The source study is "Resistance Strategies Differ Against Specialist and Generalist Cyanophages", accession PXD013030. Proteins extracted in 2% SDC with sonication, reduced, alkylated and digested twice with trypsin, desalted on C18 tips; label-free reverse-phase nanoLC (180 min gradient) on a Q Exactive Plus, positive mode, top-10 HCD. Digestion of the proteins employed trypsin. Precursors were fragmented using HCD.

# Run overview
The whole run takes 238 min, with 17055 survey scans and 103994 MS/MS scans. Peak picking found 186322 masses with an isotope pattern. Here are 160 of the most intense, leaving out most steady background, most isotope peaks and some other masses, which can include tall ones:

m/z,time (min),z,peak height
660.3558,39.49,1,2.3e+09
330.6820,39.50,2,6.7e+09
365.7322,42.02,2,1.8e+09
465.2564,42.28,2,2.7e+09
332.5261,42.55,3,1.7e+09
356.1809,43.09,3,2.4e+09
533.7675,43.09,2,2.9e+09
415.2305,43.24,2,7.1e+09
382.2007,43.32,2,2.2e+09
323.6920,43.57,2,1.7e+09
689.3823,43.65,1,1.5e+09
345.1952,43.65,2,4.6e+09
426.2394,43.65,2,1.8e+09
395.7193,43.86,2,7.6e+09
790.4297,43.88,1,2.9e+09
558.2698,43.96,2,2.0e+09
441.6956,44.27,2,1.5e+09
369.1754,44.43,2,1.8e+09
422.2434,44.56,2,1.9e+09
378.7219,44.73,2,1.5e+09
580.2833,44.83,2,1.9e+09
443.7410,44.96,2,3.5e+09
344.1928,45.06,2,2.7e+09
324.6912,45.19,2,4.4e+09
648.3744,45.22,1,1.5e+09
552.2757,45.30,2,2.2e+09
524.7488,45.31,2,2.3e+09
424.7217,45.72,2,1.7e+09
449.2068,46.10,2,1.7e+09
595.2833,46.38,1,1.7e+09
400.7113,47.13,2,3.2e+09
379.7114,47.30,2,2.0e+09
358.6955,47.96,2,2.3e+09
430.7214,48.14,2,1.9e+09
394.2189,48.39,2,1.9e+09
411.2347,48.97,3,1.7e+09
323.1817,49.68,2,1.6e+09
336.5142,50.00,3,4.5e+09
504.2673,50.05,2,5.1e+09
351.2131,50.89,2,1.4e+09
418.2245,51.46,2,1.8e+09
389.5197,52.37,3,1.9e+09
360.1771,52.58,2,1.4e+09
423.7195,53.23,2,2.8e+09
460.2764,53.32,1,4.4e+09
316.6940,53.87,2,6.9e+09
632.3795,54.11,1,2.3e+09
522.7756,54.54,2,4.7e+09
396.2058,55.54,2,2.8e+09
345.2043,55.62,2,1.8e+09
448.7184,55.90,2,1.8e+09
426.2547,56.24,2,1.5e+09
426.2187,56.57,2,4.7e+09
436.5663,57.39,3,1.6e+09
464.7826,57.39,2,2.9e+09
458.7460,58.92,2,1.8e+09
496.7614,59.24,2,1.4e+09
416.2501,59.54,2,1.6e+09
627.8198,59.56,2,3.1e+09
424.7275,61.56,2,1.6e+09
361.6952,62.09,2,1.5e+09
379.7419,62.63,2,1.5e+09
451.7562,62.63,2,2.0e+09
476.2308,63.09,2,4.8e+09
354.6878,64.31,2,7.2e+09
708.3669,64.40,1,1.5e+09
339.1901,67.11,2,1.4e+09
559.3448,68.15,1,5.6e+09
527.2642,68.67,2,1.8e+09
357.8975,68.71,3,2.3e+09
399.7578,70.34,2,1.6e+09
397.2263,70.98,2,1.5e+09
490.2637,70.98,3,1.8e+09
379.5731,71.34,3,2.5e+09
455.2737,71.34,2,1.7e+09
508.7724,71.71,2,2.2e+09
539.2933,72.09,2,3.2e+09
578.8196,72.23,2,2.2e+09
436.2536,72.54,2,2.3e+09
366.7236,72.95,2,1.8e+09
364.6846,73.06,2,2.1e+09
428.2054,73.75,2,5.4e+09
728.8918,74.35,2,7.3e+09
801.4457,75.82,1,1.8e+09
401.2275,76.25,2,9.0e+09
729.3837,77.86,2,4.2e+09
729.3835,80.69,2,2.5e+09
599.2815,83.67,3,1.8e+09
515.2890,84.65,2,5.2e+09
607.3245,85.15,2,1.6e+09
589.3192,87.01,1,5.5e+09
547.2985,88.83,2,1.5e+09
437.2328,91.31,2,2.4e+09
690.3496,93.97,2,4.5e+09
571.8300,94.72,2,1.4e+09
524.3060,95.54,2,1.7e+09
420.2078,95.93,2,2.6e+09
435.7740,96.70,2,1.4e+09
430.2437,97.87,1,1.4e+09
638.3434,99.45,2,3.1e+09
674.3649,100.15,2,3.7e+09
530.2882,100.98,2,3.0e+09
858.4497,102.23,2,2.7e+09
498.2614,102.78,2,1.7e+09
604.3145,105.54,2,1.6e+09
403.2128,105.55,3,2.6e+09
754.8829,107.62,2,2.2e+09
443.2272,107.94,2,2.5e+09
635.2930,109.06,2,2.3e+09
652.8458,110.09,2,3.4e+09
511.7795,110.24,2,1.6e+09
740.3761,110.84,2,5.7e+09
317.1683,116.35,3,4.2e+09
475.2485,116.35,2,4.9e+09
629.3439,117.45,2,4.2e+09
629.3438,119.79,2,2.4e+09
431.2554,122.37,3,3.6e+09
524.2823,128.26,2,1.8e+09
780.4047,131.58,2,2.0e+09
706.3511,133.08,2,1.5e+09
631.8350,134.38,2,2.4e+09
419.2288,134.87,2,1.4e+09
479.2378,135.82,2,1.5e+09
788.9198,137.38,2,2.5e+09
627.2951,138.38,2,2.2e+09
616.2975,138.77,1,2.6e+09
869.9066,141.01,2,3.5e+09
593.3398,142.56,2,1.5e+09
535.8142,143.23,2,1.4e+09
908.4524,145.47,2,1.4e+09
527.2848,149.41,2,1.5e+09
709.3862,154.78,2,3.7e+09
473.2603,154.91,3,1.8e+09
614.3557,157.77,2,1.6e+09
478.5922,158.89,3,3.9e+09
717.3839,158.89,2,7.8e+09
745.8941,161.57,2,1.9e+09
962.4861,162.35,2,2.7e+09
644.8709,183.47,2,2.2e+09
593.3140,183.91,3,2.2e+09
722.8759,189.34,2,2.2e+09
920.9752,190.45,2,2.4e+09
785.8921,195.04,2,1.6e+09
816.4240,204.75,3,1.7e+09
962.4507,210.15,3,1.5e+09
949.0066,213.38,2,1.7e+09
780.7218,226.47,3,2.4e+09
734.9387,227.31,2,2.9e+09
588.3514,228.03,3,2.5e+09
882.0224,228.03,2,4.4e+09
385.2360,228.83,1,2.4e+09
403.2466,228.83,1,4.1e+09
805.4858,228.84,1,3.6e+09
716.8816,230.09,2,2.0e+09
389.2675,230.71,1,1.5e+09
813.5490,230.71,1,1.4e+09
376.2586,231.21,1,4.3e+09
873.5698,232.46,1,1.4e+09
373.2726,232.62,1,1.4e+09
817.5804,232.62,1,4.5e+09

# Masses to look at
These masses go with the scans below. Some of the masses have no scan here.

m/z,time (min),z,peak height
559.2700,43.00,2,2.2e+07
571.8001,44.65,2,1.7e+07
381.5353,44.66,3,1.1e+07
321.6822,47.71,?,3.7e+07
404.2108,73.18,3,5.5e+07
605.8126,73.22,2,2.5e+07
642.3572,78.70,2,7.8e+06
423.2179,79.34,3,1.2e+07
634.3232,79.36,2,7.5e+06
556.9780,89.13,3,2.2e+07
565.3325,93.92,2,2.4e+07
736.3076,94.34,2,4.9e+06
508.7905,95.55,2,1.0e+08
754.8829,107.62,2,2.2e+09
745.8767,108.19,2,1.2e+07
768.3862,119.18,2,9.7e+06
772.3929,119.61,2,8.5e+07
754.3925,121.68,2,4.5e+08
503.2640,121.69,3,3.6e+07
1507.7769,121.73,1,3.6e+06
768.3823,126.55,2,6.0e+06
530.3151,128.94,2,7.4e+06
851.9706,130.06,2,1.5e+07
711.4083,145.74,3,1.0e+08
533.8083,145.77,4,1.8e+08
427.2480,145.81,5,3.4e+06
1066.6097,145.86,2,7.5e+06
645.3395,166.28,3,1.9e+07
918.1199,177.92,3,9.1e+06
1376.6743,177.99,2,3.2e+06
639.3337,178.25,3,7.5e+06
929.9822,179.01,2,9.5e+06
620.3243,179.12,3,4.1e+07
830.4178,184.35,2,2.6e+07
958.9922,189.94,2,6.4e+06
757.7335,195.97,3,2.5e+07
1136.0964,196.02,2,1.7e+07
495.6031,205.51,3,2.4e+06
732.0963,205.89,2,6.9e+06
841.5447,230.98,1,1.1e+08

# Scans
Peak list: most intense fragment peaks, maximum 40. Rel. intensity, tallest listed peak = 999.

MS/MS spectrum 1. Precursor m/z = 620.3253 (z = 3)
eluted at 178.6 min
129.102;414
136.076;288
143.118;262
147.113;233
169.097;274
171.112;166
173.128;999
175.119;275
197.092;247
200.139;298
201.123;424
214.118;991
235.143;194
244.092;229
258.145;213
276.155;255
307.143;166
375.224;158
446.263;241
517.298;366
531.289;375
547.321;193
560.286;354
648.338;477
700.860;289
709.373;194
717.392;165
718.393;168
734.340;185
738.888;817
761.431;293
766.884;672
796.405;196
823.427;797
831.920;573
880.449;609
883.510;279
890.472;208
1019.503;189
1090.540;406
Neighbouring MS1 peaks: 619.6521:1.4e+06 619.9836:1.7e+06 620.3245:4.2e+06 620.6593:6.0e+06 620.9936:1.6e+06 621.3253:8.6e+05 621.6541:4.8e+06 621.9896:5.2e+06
Suggested sequence: VNIDQAKAEELMAAVEK (very high)
Peak assignments:
214.118,b2
823.427,y15^2+
766.884,y14^2+
880.449,y16^2+
648.338,y6
129.102,y1-H2O
1090.540,y10
517.298,y5
200.139,int. AK
761.431,y7
700.860,y13-NH3^2+
143.118,int. AV-CO
276.155,y2
197.092,b2-NH3
446.263,y4
147.113,y1
244.092,int. DQ
258.145,y2-H2O
890.472,y8
709.373,y13^2+
1019.503,y9
171.112,int. AV
375.224,y3

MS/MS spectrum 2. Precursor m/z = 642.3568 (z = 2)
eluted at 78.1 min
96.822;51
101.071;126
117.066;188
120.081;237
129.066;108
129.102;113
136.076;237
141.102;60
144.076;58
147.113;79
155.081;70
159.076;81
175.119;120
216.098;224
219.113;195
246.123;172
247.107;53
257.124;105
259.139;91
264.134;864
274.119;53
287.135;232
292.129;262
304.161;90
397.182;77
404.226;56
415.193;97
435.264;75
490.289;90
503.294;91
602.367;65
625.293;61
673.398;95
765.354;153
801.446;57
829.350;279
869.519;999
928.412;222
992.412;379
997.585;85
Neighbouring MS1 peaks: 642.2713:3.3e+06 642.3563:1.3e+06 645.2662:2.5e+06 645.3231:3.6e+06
Suggested sequence: SAGAQPVAVVTQR (very high)
Peak assignments:
869.519,y8
287.135,b4
216.098,b3
101.071,immonium Q
175.119,y1
257.124,int. GAQ
415.193,b5
673.398,y6
503.294,y4
259.139,a4
490.289,y9-H2O^2+
997.585,y9
159.076,b2
397.182,b5-H2O
435.264,y8^2+
602.367,y5
404.226,y3

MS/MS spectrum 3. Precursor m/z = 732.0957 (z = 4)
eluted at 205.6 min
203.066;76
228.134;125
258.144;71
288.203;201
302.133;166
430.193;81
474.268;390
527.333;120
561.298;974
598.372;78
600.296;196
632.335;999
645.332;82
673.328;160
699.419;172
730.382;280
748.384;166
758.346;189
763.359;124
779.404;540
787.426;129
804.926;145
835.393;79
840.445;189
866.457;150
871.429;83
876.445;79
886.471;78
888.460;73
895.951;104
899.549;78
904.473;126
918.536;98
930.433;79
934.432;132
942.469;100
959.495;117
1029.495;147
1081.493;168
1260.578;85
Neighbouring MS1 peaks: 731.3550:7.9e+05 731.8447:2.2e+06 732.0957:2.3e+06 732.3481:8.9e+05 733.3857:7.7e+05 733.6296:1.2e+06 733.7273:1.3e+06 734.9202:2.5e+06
Suggested sequence: no peptide assigned

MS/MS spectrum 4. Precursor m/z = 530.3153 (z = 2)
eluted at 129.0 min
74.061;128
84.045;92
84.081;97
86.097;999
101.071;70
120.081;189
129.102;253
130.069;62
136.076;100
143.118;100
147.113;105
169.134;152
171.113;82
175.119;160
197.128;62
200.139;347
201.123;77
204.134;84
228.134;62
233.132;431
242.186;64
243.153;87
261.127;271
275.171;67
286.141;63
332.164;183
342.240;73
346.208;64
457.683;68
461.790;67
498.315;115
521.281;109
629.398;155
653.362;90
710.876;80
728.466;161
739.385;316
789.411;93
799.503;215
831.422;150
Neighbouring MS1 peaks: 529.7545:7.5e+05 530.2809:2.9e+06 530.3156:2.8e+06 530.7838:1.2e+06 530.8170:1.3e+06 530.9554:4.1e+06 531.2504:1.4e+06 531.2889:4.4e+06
Suggested sequence: M[+15.9949]LAVAVLAAGK (very high)
Peak assignments:
86.097,immonium L/I
233.132,a2
261.127,b2
129.102,y1-H2O
799.503,y9
332.164,b3
728.466,y8
629.398,y7
498.315,prec-CH4SO^2+
147.113,y1
143.118,int. AV-CO
84.081,immonium K-NH3
204.134,y2
171.113,int. AV
275.171,y3
346.208,y4
197.128,b2-CH4SO

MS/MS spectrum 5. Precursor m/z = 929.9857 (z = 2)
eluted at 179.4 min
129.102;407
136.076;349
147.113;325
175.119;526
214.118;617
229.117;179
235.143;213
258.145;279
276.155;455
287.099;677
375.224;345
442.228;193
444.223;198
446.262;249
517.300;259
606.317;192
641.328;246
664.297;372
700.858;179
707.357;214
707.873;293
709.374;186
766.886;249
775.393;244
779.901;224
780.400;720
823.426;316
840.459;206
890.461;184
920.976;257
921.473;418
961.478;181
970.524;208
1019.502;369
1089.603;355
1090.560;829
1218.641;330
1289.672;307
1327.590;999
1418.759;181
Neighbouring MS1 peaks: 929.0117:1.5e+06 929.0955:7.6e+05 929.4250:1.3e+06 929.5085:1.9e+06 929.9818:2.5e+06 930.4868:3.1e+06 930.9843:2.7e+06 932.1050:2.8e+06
The same neutral mass as scan 1, at another charge. Shared peaks include scan 1's y4, y5, y8, y9, y10, y13^2+, y14^2+ and y15^2+.
Suggested sequence: VNIDQAKAEELMAAVEK (very high)
Peak assignments:
1090.560,y10
214.118,b2
276.155,y2
921.473,prec-NH3^2+
129.102,y1-H2O
1019.502,y9
375.224,y3
1218.641,y11
147.113,y1
823.426,y15^2+
1289.672,y12
258.145,y2-H2O
517.300,y5
920.976,prec-H2O^2+
446.262,y4
766.886,y14^2+
641.328,b6
707.357,b13^2+
840.459,b8
442.228,b4
606.317,b11^2+
709.374,y13^2+
890.461,y8
229.117,int. ID
700.858,y13-NH3^2+

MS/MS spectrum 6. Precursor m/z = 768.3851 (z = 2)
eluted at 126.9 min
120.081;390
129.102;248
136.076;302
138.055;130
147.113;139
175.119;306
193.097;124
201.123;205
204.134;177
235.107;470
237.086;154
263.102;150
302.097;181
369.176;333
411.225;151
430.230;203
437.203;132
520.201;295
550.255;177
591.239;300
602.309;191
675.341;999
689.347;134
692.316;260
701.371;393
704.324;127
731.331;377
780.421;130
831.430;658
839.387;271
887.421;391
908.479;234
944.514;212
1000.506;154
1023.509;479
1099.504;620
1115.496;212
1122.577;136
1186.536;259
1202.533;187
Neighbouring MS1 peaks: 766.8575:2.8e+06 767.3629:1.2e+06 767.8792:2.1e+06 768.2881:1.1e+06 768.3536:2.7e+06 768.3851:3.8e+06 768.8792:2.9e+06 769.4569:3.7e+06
Suggested sequence: ADS[+27.9949]LVNGAAQAVYTK (very low); alternatively [+27.9949]-ADSLVNGAAQAVYTK (very low)
Peak assignments for the leading candidate:
136.076,immonium Y
129.102,y1-H2O
908.479,y9
302.097,b3
411.225,y3
147.113,y1
780.421,y7

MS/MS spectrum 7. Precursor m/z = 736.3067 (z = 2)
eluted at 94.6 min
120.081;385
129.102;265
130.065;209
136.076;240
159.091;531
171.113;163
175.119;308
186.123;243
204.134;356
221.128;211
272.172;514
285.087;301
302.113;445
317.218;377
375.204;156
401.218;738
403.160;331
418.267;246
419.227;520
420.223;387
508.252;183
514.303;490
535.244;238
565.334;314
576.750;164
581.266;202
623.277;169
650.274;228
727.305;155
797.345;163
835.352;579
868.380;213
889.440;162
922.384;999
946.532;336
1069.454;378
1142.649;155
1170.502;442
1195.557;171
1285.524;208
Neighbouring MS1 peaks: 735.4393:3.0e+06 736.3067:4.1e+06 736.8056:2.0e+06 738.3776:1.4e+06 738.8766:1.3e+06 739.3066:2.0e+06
Suggested sequence: WDTFSGQDDGSTR (very high)
Peak assignments:
922.384,y9
835.352,y8
159.091,immonium W
302.113,b2
1170.502,y11
420.223,y4
120.081,immonium F
1069.454,y10
403.160,b3
175.119,y1
535.244,y5
650.274,y6
1285.524,y12
576.750,y11-H2O^2+
727.305,prec-H2O^2+

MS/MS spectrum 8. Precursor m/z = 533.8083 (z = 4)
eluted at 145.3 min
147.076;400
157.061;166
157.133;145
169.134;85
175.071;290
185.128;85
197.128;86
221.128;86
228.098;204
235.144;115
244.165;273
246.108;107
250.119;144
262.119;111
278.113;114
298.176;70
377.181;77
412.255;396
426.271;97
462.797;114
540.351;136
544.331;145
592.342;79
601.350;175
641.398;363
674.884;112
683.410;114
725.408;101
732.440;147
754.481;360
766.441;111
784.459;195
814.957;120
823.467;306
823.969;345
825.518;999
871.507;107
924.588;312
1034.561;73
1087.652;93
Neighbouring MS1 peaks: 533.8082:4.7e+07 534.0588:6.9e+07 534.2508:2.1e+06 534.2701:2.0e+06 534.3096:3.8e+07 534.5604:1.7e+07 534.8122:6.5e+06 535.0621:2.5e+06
Suggested sequence: SSAIKPVTFNYVALTKPAPK (very high)
Peak assignments:
825.518,y8
147.076,a2
412.255,y4
641.398,y6
754.481,y7
823.969,y15^2+ isotope
924.588,y9
823.467,y15^2+
175.071,b2
244.165,y2
228.098,b3-H2O
784.459,b8
601.350,y11^2+
157.061,b2-H2O
544.331,y10^2+
157.133,int. AI-CO
250.119,int. NY-CO
540.351,y5
814.957,y15-NH3^2+
235.144,b5-H2O^2+
278.113,int. NY
462.797,y9^2+
683.410,b7
674.884,y12^2+
262.119,int. FN
766.441,b8-H2O
246.108,b3
725.408,y13^2+
426.271,int. KPVT
1087.652,y10
197.128,int. PV
185.128,int. AI
169.134,int. PV-CO
592.342,y11-H2O^2+
377.181,int. NYV
298.176,y3-NH3

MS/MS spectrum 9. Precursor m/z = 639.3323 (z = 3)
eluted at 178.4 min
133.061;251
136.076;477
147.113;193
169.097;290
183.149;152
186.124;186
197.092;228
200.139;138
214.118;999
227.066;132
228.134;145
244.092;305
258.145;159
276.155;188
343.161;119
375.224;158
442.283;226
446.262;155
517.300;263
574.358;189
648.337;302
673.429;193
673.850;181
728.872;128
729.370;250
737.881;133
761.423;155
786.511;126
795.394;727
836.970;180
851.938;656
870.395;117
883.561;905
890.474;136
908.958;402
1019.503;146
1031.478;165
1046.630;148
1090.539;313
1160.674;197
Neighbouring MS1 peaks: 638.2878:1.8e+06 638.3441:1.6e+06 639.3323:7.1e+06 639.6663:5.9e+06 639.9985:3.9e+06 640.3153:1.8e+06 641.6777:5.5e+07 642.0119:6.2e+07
Against scan 5, the neutral mass is about 57.02 Da heavier. Recurring here: that scan's y1, y2, y3, y4, y5, y8, y9 and y10. Shifted by that mass, divided by the ion's charge: that scan's y13^2+ to 737.881, y14^2+ to 795.394, y15^2+ to 851.938.
Suggested sequence: VNIDQAK[+57.0215]AEELMAAVEK (moderate)
Peak assignments:
214.118,b2
795.394,y14^2+
851.938,y15^2+
908.958,y16^2+
1090.539,y10
244.092,int. DQ
648.337,y6
517.300,y5
729.370,y13-NH3^2+
197.092,b2-NH3
147.113,y1
276.155,y2
186.124,a2
673.850,y12^2+
258.145,y2-H2O
375.224,y3
761.423,y7
446.262,y4
1019.503,y9
228.134,int. NI
200.139,int. NI-CO
890.474,y8
737.881,y13^2+
728.872,y13-H2O^2+
343.161,int. NID

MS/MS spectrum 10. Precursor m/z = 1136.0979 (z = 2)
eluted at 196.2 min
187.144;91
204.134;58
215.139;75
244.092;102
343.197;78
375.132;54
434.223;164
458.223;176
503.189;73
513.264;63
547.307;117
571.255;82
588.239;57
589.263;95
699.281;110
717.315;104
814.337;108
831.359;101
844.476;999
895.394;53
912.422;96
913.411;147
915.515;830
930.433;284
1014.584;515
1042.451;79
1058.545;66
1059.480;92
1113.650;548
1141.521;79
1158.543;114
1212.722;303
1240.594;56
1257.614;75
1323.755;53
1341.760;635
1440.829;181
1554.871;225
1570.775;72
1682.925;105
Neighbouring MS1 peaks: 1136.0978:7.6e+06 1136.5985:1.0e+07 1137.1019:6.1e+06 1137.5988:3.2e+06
Suggested sequence: TIQDMQNVEVVVAPSLLTEGK (very high)
Peak assignments:
844.476,y8
915.515,y9
1341.760,y13
1113.650,y11
1014.584,y10
1212.722,y12
930.433,b8
1554.871,y15
1440.829,y14
458.223,b4
434.223,y4
913.411,b8-NH3
547.307,y5
1158.543,b10
814.337,b7-NH3
1682.925,y16
244.092,int. QD
831.359,b7
912.422,b8-H2O
589.263,b5
1059.480,b9
187.144,a2
571.255,b5-H2O
1042.451,b9-NH3
1141.521,b10-NH3
343.197,b3
1257.614,b11
215.139,b2
503.189,int. QDMQ
204.134,y2
1240.594,b11-NH3
375.132,int. QDM
1323.755,y13-H2O

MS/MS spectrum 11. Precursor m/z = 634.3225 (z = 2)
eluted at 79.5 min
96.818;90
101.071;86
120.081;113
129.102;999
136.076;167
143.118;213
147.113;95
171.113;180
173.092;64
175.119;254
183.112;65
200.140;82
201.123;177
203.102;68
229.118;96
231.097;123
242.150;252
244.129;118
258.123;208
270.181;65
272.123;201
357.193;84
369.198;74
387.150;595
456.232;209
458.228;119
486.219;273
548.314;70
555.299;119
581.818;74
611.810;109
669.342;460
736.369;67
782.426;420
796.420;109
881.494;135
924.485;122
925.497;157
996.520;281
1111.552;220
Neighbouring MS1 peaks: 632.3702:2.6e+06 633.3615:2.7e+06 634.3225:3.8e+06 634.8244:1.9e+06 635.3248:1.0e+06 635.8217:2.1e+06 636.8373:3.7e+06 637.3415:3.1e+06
Suggested sequence: [+57.0215]-VDDVINVSGHR (high)
Peak assignments:
129.102,a1
387.150,b3
669.342,y6
782.426,y7
996.520,y9
486.219,b4
175.119,y1
1111.552,y10
456.232,y4
272.123,b2
881.494,y8
555.299,y5
458.228,a4
244.129,a2
369.198,y3

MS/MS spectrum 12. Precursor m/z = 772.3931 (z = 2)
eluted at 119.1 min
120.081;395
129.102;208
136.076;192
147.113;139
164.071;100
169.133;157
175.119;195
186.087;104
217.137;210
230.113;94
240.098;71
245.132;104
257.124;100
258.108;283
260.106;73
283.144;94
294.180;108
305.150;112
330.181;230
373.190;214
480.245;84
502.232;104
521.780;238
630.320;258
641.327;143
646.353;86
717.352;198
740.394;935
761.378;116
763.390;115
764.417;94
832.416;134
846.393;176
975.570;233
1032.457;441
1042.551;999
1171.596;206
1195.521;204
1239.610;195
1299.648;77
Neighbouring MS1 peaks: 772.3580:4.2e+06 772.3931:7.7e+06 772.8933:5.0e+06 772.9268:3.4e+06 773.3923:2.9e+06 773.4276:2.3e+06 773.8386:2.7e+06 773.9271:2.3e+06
Suggested sequence: LMQEPLADQTIER (very high)
Peak assignments:
1042.551,y9
521.780,y9^2+
373.190,b3
217.137,a2
1171.596,y10
175.119,y1
641.327,y11-H2O^2+
832.416,y7
761.378,y6
763.390,prec-H2O^2+
502.232,b4
245.132,b2
646.353,y5
1299.648,y11

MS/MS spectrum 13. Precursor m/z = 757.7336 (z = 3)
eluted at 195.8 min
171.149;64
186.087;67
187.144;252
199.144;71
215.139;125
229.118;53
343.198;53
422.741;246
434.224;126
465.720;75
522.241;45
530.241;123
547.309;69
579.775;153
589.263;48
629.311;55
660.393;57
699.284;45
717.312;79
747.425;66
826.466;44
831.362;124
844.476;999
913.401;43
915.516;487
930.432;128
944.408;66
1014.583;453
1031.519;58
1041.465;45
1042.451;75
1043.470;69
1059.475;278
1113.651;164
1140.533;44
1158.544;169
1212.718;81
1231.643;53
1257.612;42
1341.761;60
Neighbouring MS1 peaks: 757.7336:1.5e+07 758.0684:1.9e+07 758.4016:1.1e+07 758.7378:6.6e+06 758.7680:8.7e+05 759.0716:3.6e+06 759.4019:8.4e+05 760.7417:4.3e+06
Same neutral mass as scan 10, at another charge and at about the same time. The peaks in common include scan 10's y4, y5, y8, y9, y10, y11, y12 and y13.
Suggested sequence: TIQDMQNVEVVVAPSLLTEGK (very high)
Peak assignments:
844.476,y8
915.516,y9
1014.583,y10
1059.475,b9
187.144,a2
422.741,y8^2+
1158.544,b10
1113.651,y11
930.432,b8
434.224,y4
215.139,b2
831.362,b7
1212.718,y12
1042.451,b9-NH3
199.144,int. VV
547.309,y5
747.425,y7
171.149,int. VV-CO
1341.761,y13
660.393,y6
343.198,b3
229.118,int. VE
589.263,b5
1041.465,b9-H2O
1140.533,b10-H2O
826.466,y8-H2O
913.401,b8-NH3
1257.612,b11

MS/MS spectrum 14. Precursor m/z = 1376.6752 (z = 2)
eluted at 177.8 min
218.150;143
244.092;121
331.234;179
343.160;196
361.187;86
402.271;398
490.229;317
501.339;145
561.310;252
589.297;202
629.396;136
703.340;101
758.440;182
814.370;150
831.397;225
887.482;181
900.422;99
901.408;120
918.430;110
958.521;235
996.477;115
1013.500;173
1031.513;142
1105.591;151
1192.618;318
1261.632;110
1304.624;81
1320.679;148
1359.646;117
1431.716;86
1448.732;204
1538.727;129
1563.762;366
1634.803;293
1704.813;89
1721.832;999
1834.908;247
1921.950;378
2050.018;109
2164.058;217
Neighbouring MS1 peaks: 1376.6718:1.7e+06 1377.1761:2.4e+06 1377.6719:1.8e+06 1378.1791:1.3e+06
Suggested sequence: FVNEVNQSISADQQSFAEEQVALAK (very high)
Peak assignments:
1721.832,y16
402.271,y4
1921.950,y18
1563.762,y14
1192.618,y11
490.229,b4
1634.803,y15
1834.908,y17
958.521,y9
831.397,b7
2164.058,y20
1448.732,y13
589.297,b5
343.160,int. VNE
758.440,y7
887.482,y8
331.234,y3
1013.500,b9-H2O
1105.591,y10
814.370,b7-NH3
1320.679,y12
501.339,y5
218.150,y2
1031.513,b9
629.396,y6
244.092,int. NE
901.408,b8-NH3
918.430,b8
2050.018,y19
703.340,b6
900.422,b8-H2O
1704.813,y16-NH3
361.187,b3
1431.716,y13-NH3

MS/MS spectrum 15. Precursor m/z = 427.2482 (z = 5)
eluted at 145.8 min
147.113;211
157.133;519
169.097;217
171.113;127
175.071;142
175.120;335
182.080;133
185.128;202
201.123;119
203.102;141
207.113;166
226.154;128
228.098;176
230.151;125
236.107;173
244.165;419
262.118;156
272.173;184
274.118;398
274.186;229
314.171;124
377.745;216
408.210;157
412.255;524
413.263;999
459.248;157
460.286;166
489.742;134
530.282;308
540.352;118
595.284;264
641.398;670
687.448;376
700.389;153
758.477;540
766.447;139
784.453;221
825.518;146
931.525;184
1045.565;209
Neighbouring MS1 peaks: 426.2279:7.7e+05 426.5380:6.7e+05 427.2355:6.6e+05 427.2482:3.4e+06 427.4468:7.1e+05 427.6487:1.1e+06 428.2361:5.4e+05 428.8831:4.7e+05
Same neutral mass as scan 8, in a different charge state and at about the same time. The peaks in common include scan 8's b2, b8, y2, y4, y5, y6 and y8.
Suggested sequence: SSAIKPVTFNYVALTKPAPK (very high)
Peak assignments:
413.263,y8^2+
641.398,y6
412.255,y4
157.133,int. AI-CO
244.165,y2
784.453,b8
169.097,int. PA
377.745,y7^2+
147.113,y1
1045.565,b10
185.128,int. AI
931.525,b9
228.098,b3-H2O
262.118,int. FN
825.518,y8
175.071,b2
766.447,b8-H2O
226.154,y2-H2O
171.113,int. VA
230.151,int. TK
201.123,int. VT
540.352,y5

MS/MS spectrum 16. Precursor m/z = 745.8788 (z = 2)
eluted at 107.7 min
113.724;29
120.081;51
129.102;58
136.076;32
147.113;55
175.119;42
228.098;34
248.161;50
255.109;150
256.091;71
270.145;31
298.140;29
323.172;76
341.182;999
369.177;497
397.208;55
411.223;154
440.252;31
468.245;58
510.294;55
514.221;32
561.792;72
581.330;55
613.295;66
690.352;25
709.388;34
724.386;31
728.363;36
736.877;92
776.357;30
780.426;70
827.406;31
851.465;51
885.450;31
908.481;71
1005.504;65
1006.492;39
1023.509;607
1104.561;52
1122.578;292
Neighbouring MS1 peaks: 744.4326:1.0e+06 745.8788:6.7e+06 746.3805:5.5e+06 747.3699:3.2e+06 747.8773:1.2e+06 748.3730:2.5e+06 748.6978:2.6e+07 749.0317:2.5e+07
Suggested sequence: ADSLVN[-17.0265]GAAQAVYTK (moderate)
Peak assignments:
369.177,b4-H2O
411.223,y3
736.877,prec-H2O^2+
908.481,y9
256.091,b3-H2O
780.426,y7
1005.504,y10
129.102,y1-H2O
468.245,b5-H2O
581.330,y5
510.294,y4
397.208,int. SLVN[-17.0265]
147.113,y1
1104.561,y11
851.465,y8
248.161,y2
709.388,y6
136.076,immonium Y

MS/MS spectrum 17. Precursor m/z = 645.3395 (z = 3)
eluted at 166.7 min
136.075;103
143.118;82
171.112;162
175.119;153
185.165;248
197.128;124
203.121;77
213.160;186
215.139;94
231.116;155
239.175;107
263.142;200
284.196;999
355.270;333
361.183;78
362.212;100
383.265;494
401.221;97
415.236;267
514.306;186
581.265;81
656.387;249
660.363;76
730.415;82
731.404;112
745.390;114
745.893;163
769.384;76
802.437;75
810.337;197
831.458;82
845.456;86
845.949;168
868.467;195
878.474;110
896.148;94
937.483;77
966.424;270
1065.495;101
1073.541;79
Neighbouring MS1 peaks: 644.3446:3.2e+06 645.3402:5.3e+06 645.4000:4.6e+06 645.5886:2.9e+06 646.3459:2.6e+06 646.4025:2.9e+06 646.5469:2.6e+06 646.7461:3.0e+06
Suggested sequence: QGQLPQSVVEPDPVWVR (low); alternatively GQFEERLRSVLEEVSR (very low)
Peak assignments for the leading candidate:
656.387,y5
868.467,y7
745.893,y13-NH3^2+
175.119,y1
745.390,y13-H2O^2+
802.437,y14-NH3^2+

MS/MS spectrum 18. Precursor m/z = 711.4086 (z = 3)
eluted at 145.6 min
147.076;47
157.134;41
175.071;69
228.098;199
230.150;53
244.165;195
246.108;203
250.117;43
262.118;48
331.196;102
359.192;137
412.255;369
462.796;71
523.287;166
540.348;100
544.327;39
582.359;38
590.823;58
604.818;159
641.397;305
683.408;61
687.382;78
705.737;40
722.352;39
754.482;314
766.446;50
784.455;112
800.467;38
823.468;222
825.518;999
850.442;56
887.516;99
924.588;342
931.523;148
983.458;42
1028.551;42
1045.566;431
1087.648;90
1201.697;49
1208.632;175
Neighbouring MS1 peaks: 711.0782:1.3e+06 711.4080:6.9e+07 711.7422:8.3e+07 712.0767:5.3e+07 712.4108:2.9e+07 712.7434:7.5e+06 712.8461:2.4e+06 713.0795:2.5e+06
Same neutral mass as scan 8, in a different charge state and at about the same time. Recurring here: scan 8's y6, y7, y8, y9, y9^2+, y10, y10^2+ and y15^2+.
Suggested sequence: SSAIKPVTFNYVALTKPAPK (very high)
Peak assignments:
825.518,y8
1045.566,b10
412.255,y4
924.588,y9
754.482,y7
641.397,y6
823.468,y15^2+
246.108,b3
228.098,b3-H2O
244.165,y2
1208.632,b11
523.287,b10^2+
604.818,b11^2+
931.523,b9
359.192,b4
784.455,b8
331.196,a4
540.348,y5
887.516,y16^2+
1087.648,y10
462.796,y9^2+
175.071,b2
683.408,b7
230.150,int. TK
766.446,b8-H2O
1201.697,y11
262.118,int. FN
147.076,a2
705.737,prec-NH3^3+
722.352,int. PVTFNY
544.327,y10^2+

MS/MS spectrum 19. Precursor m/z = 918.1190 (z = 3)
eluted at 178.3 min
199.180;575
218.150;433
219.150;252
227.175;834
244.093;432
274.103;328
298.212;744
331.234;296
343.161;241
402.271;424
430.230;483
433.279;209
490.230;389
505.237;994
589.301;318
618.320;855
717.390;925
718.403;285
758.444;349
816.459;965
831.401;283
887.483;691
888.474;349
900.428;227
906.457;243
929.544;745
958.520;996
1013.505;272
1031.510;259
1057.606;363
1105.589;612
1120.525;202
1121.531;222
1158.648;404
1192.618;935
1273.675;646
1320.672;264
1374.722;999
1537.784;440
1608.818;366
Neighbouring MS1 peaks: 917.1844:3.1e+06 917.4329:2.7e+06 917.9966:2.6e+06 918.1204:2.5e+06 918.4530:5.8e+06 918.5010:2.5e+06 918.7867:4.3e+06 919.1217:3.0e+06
The same neutral mass as scan 14, at another charge. Shared peaks include that scan's y3, y4, y7, y8, y9, y10, y11 and y12.
Suggested sequence: FVNEVNQSISADQQSFAEEQVALAK (very high)
Peak assignments:
958.520,y9
1192.618,y11
887.483,y8
1105.589,y10
218.150,y2
402.271,y4
490.230,b4
758.444,y7
274.103,int. SAD
589.301,b5
331.234,y3
831.401,b7
1013.505,b9-H2O
1320.672,y12
1031.510,b9
219.150,a2
343.161,int. VNE
900.428,b8-H2O

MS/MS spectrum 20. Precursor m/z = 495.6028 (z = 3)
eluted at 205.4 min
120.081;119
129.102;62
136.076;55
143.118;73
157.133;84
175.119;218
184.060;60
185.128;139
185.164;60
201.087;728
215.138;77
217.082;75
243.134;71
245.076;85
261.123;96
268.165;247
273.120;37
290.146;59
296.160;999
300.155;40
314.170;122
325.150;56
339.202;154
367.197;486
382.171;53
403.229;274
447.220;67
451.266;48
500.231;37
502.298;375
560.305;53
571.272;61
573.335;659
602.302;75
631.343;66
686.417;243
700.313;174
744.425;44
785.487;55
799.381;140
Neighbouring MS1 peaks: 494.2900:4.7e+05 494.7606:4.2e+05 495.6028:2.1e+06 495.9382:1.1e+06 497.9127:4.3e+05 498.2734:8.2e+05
Suggested sequence: LEGAEAEVLAVIDR (very high)
Peak assignments:
573.335,y5
502.298,y4
403.229,y3
686.417,y6
175.119,y1
700.313,b7
799.381,b8
215.138,a2
243.134,b2
571.272,b6
290.146,y2
785.487,y7
300.155,b3
500.231,b5
273.120,y2-NH3

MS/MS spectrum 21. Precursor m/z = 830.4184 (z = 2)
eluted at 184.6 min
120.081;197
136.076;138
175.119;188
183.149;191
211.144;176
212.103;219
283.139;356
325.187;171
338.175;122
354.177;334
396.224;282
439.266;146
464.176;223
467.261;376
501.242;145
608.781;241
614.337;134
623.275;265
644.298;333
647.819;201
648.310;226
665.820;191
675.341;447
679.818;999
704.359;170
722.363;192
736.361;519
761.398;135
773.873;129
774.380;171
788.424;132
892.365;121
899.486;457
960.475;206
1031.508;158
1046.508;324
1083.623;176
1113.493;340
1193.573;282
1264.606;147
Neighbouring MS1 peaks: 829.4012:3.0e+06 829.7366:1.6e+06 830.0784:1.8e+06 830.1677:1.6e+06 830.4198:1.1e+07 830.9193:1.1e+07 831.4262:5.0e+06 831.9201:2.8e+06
Suggested sequence: LPNAAFFGGM[+15.9949]GHAALLG (high)
Peak assignments:
679.818,b14^2+
736.361,b15^2+
467.261,b5
283.139,int. PNA
354.177,int. PNAA
644.298,b13^2+
1046.508,y11
396.224,b4
1193.573,y12
608.781,b12^2+
648.310,int. PNAAFF
212.103,int. PN
120.081,immonium F
183.149,a2
211.144,b2
325.187,b3
774.380,y16^2+ isotope
1264.606,y13
439.266,a5
501.242,int. PNAAF
761.398,b7
773.873,y16^2+

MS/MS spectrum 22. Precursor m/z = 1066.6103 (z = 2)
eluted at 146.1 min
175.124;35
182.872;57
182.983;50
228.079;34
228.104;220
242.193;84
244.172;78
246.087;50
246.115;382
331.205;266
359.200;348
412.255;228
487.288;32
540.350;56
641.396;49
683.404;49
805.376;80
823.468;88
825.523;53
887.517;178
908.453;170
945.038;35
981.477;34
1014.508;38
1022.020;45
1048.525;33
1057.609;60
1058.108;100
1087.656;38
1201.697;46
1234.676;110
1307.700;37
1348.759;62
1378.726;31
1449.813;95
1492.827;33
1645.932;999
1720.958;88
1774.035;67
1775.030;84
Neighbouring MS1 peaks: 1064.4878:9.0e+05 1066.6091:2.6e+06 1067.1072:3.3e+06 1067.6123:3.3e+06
The same neutral mass as scan 15, at another charge and at about the same time. Shared peaks include scan 15's y4, y5, y6 and y8.
Suggested sequence: SSAIKPVTFNYVALTKPAPK (very high)
Peak assignments:
1645.932,y15
412.255,y4
887.517,y16^2+
1058.108,prec-NH3^2+
1449.813,y13
1720.958,b16
823.468,y15^2+
1775.030,y16 isotope
1774.035,y16
1348.759,y12
1057.609,prec-H2O^2+
540.350,y5
825.523,y8
641.396,y6
683.404,b7
1201.697,y11
1087.656,y10
1307.700,b12
945.038,b18^2+
487.288,b5
1378.726,b13

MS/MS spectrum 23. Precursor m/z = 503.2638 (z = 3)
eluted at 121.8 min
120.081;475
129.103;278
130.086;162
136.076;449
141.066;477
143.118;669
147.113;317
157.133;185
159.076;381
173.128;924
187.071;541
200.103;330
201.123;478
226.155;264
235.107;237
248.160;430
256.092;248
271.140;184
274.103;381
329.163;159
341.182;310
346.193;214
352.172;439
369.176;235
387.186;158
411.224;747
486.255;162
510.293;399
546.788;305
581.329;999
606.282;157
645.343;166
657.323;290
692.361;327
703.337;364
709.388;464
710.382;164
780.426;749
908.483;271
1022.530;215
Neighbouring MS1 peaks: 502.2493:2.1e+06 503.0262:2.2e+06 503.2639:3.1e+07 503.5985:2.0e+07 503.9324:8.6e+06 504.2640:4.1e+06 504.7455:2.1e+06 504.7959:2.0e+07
Suggested sequence: ADSLVNGAAQAVYTK (very high)
Peak assignments:
581.329,y5
173.128,int. SL-CO
780.426,y7
411.224,y3
187.071,b2
201.123,int. SL
709.388,y6
136.076,immonium Y
248.160,y2
510.293,y4
274.103,b3
159.076,a2
200.103,int. AQ
692.361,y6-NH3
147.113,y1
657.323,b7
129.103,y1-H2O
908.483,y9
256.092,b3-H2O
369.176,b4-H2O
1022.530,y10
346.193,y6-H2O^2+
271.140,int. VNG
486.255,b5
130.086,y1-NH3
387.186,b4

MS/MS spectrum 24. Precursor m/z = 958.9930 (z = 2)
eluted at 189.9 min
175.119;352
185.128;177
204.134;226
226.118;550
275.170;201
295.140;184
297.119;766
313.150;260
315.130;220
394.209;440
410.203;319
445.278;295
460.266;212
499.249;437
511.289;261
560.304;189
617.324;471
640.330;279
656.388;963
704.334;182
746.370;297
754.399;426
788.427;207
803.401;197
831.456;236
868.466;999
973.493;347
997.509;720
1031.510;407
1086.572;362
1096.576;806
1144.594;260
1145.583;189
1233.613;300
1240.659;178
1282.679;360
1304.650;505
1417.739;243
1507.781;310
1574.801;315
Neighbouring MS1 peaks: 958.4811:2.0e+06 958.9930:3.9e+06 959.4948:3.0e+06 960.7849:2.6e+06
Suggested sequence: [-17.0265]-QGQLPQSVVEPDPVWVR (very high)
Peak assignments:
868.466,y7
656.388,y5
1096.576,y9
297.119,b3
997.509,y8
226.118,int. PQ
754.399,y13^2+
1031.510,b10-H2O
1282.679,y11
175.119,y1
410.203,b4
1507.781,y13
640.330,int. PQSVVE
511.289,int. PQSVV
313.150,int. PQS
460.266,y3
803.401,b8-H2O
295.140,int. PQS-H2O
704.334,b7-H2O

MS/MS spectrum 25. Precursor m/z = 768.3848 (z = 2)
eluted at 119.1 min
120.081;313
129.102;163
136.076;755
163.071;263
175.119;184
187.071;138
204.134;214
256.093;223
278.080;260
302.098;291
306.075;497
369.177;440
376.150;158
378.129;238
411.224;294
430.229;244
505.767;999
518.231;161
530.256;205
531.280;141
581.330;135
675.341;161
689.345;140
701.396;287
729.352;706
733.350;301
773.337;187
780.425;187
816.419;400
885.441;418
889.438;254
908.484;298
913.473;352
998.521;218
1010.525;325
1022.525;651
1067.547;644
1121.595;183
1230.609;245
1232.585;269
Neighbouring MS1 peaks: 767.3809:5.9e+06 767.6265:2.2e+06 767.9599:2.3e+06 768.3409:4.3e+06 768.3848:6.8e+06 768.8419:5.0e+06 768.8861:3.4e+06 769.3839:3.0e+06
Against scan 23, the neutral mass is about 27.99 Da heavier. Recurring here: that scan's b2, y3, y5, y7, y9 and y10.
Suggested sequence: ADS[+27.9949]LVNGAAQAVYTK (high)
Peak assignments:
136.076,immonium Y
1022.525,y10
908.484,y9
411.224,y3
302.098,b3
780.425,y7
1121.595,y11
129.102,y1-H2O
187.071,b2
581.330,y5

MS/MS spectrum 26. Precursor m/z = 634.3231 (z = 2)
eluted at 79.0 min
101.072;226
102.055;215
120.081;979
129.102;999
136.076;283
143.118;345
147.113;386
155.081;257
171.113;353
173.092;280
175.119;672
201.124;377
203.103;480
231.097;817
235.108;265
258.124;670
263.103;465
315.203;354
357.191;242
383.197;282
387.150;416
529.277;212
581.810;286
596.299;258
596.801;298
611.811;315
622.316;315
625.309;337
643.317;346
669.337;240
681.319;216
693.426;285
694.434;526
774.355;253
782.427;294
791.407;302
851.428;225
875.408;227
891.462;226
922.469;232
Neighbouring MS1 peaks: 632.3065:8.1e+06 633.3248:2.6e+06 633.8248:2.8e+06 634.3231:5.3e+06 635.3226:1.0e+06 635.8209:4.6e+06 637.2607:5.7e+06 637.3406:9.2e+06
Suggested sequence: [+57.0215]-VDDVINVSGHR (very low); alternatively VD[+57.0215]DVINVSGHR (very low); alternatively VDD[+57.0215]VINVSGHR (very low)
Peak assignments for the leading candidate:
129.102,a1
175.119,y1
387.150,b3
625.309,prec-H2O^2+
782.427,y7
383.197,y7-NH3^2+
669.337,y6

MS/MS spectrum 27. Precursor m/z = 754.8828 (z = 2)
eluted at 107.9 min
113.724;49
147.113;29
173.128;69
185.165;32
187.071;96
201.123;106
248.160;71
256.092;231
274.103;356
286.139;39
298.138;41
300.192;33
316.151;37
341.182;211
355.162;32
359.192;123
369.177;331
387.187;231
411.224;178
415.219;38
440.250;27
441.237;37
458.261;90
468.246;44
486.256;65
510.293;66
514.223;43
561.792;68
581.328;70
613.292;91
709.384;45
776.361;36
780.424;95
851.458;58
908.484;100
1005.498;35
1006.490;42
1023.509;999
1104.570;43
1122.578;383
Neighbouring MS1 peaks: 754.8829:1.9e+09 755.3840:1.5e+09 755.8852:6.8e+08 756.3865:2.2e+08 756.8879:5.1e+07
Against scan 23, the neutral mass is about 0.98 Da heavier. The peaks in common include scan 23's y1, y2, y3, y4, y5, y6, y7 and y9. Shifted by that mass: scan 23's y10 to 1023.509.
Suggested sequence: ADSLVN[+0.9840]GAAQAVYTK (very high)
Peak assignments:
1023.509,y10
1122.578,y11
274.103,b3
369.177,b4-H2O
256.092,b3-H2O
387.187,b4
411.224,y3
359.192,a4
201.123,int. SL
908.484,y9
187.071,b2
780.424,y7
458.261,a5
248.160,y2
581.328,y5
173.128,int. SL-CO
561.792,y11^2+
510.293,y4
486.256,b5
851.458,y8
709.384,y6
468.246,b5-H2O
1104.570,y11-H2O
1006.490,y10-NH3
298.138,int. DSL-H2O
415.219,int. DSLV
316.151,int. DSL
1005.498,y10-H2O
300.192,int. SLV
147.113,y1

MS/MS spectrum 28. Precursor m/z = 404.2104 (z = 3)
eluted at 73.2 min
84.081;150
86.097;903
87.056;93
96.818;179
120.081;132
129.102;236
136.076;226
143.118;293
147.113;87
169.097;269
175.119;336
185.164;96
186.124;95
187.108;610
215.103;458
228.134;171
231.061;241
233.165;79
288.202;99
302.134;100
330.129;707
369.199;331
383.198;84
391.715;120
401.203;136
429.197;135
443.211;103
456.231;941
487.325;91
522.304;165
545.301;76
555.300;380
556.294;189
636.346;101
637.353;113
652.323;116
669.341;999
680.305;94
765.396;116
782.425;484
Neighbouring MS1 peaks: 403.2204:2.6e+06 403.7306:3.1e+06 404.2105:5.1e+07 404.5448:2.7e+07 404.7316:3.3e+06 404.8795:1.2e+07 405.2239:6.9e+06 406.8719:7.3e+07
Relative to scan 11, this peptide measures about 57.02 Da lighter. Recurring here: that scan's y1, y3, y4, y5, y6 and y7. Moved by the same mass: scan 11's b2 to 215.103, b3 to 330.129, b4 to 429.197.
Suggested sequence: VDDVINVSGHR (very high)
Peak assignments:
669.341,y6
456.231,y4
86.097,immonium L/I
330.129,b3
187.108,a2
782.425,y7
215.103,b2
555.300,y5
175.119,y1
369.199,y3
231.061,int. DD
228.134,int. IN
401.203,a4
429.197,b4
391.715,y7^2+
765.396,y7-NH3
443.211,int. DDVI
302.134,a3
87.056,immonium N

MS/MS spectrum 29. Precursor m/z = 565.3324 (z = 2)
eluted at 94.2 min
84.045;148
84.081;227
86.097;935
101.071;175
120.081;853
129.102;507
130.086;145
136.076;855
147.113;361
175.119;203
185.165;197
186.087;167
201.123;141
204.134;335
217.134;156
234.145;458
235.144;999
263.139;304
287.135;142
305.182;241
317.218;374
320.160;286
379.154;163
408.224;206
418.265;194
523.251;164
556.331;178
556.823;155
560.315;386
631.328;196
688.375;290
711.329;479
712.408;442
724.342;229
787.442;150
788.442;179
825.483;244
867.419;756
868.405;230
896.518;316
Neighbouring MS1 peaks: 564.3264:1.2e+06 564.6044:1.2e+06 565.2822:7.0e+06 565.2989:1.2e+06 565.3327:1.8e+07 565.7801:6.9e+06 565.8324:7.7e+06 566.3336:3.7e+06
Suggested sequence: RIEALEIASK (high)
Peak assignments:
86.097,immonium L/I
129.102,y1-H2O
234.145,y2
147.113,y1
896.518,b8
825.483,b7
305.182,y3
84.081,immonium K-NH3
418.265,y4
556.331,prec-H2O^2+
556.823,prec-NH3^2+
84.045,immonium E-H2O
130.086,y1-NH3

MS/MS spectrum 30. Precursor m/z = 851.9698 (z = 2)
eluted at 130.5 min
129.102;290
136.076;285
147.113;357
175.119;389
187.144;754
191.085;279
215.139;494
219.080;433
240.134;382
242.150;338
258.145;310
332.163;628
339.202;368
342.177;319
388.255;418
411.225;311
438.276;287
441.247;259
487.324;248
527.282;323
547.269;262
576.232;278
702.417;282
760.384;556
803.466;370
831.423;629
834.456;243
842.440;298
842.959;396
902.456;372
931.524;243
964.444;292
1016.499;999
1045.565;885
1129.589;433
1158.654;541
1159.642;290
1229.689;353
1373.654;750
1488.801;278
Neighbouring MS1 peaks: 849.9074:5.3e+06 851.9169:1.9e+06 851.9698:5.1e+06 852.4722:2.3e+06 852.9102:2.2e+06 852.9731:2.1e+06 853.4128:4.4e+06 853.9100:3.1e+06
Suggested sequence: TITGTALNQTSQVLQK (very high)
Peak assignments:
1045.565,y9
187.144,a2
1158.654,y10
215.139,b2
388.255,y3
842.959,prec-H2O^2+
803.466,y7
147.113,y1
1229.689,y11
527.282,b6-H2O
258.145,y2-NH3
129.102,y1-H2O
702.417,y6
1488.801,y14
487.324,y4
931.524,y8
Probably co-isolated: M[+15.9949]AIDEINAAGGVEVDGK, 2+, precursor 852.91. Ions: b2 219.080, b3 332.163, y5 547.269, b5 576.232, y8 760.384, y9 831.423, y10 902.456, y11 1016.499, y12 1129.589, y14 1373.654

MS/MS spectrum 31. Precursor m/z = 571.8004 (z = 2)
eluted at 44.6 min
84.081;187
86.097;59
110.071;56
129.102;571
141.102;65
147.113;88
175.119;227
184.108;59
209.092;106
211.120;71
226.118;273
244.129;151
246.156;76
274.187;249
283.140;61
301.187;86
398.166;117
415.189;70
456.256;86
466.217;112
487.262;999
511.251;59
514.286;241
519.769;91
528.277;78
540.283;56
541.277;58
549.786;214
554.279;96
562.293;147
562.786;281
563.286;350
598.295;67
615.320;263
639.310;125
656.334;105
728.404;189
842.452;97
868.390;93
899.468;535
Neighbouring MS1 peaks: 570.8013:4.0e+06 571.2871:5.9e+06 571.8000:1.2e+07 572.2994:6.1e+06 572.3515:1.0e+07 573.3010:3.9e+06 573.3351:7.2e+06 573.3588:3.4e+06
Suggested sequence: DKGNLQPGTGR (very high)
Peak assignments:
487.262,y5
899.468,y9
563.286,prec-NH3^2+
226.118,b2-H2O
615.320,y6
514.286,y10^2+
175.119,y1
728.404,y7
84.081,immonium K-NH3
244.129,b2
639.310,b6-NH3
398.166,b4-NH3
656.334,b6
842.452,y8
528.277,b5
415.189,b4
598.295,y6-NH3
283.140,b3-H2O
511.251,b5-NH3
86.097,immonium L/I

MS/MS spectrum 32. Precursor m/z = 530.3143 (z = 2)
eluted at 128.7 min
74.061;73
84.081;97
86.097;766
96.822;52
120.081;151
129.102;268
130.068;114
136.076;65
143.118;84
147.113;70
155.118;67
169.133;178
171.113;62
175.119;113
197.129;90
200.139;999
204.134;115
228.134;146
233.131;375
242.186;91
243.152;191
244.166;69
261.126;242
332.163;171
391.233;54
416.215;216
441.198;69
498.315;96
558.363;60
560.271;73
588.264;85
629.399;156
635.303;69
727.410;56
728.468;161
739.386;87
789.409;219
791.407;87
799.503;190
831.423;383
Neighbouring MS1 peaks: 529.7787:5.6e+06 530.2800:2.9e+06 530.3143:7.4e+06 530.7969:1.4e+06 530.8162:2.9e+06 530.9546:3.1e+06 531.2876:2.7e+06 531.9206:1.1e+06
Same precursor as scan 4 and at about the same time. Shared peaks include that scan's b2, b3, y1, y2, y7, y8 and y9.
Suggested sequence: M[+15.9949]LAVAVLAAGK (very high)
Peak assignments:
86.097,immonium L/I
233.131,a2
129.102,y1-H2O
261.126,b2
799.503,y9
332.163,b3
728.468,y8
629.399,y7
204.134,y2
84.081,immonium K-NH3
498.315,prec-CH4SO^2+
197.129,b2-CH4SO
147.113,y1
558.363,y6

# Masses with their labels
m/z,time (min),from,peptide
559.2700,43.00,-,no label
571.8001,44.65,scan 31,DKGNLQPGTGR
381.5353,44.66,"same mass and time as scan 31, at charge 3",DKGNLQPGTGR
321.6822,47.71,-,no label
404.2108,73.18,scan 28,VDDVINVSGHR
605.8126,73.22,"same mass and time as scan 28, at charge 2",VDDVINVSGHR
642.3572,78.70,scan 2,SAGAQPVAVVTQR
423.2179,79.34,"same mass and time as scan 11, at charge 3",[+57.0215]-VDDVINVSGHR
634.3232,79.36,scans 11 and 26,[+57.0215]-VDDVINVSGHR
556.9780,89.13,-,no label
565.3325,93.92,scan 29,RIEALEIASK
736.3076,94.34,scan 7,WDTFSGQDDGSTR
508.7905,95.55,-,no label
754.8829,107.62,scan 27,ADSLVN[+0.9840]GAAQAVYTK
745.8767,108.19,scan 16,ADSLVN[-17.0265]GAAQAVYTK (uncertain)
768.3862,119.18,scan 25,ADS[+27.9949]LVNGAAQAVYTK
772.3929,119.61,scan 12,LMQEPLADQTIER
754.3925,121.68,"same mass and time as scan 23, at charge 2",ADSLVNGAAQAVYTK
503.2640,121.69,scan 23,ADSLVNGAAQAVYTK
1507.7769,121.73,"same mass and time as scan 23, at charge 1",ADSLVNGAAQAVYTK
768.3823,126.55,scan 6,ADS[+27.9949]LVNGAAQAVYTK (only a guess)
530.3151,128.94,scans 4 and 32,M[+15.9949]LAVAVLAAGK
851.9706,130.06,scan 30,TITGTALNQTSQVLQK
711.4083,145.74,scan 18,SSAIKPVTFNYVALTKPAPK
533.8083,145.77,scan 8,SSAIKPVTFNYVALTKPAPK
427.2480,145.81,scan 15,SSAIKPVTFNYVALTKPAPK
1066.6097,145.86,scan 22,SSAIKPVTFNYVALTKPAPK
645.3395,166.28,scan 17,QGQLPQSVVEPDPVWVR (uncertain)
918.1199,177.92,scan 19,FVNEVNQSISADQQSFAEEQVALAK
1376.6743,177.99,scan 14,FVNEVNQSISADQQSFAEEQVALAK
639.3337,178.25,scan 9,VNIDQAK[+57.0215]AEELMAAVEK (uncertain)
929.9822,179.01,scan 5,VNIDQAKAEELMAAVEK
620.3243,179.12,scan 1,VNIDQAKAEELMAAVEK
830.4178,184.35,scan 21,LPNAAFFGGM[+15.9949]GHAALLG
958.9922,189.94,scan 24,[-17.0265]-QGQLPQSVVEPDPVWVR
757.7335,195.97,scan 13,TIQDMQNVEVVVAPSLLTEGK
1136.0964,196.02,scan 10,TIQDMQNVEVVVAPSLLTEGK
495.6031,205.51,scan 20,LEGAEAEVLAVIDR
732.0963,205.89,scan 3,no label
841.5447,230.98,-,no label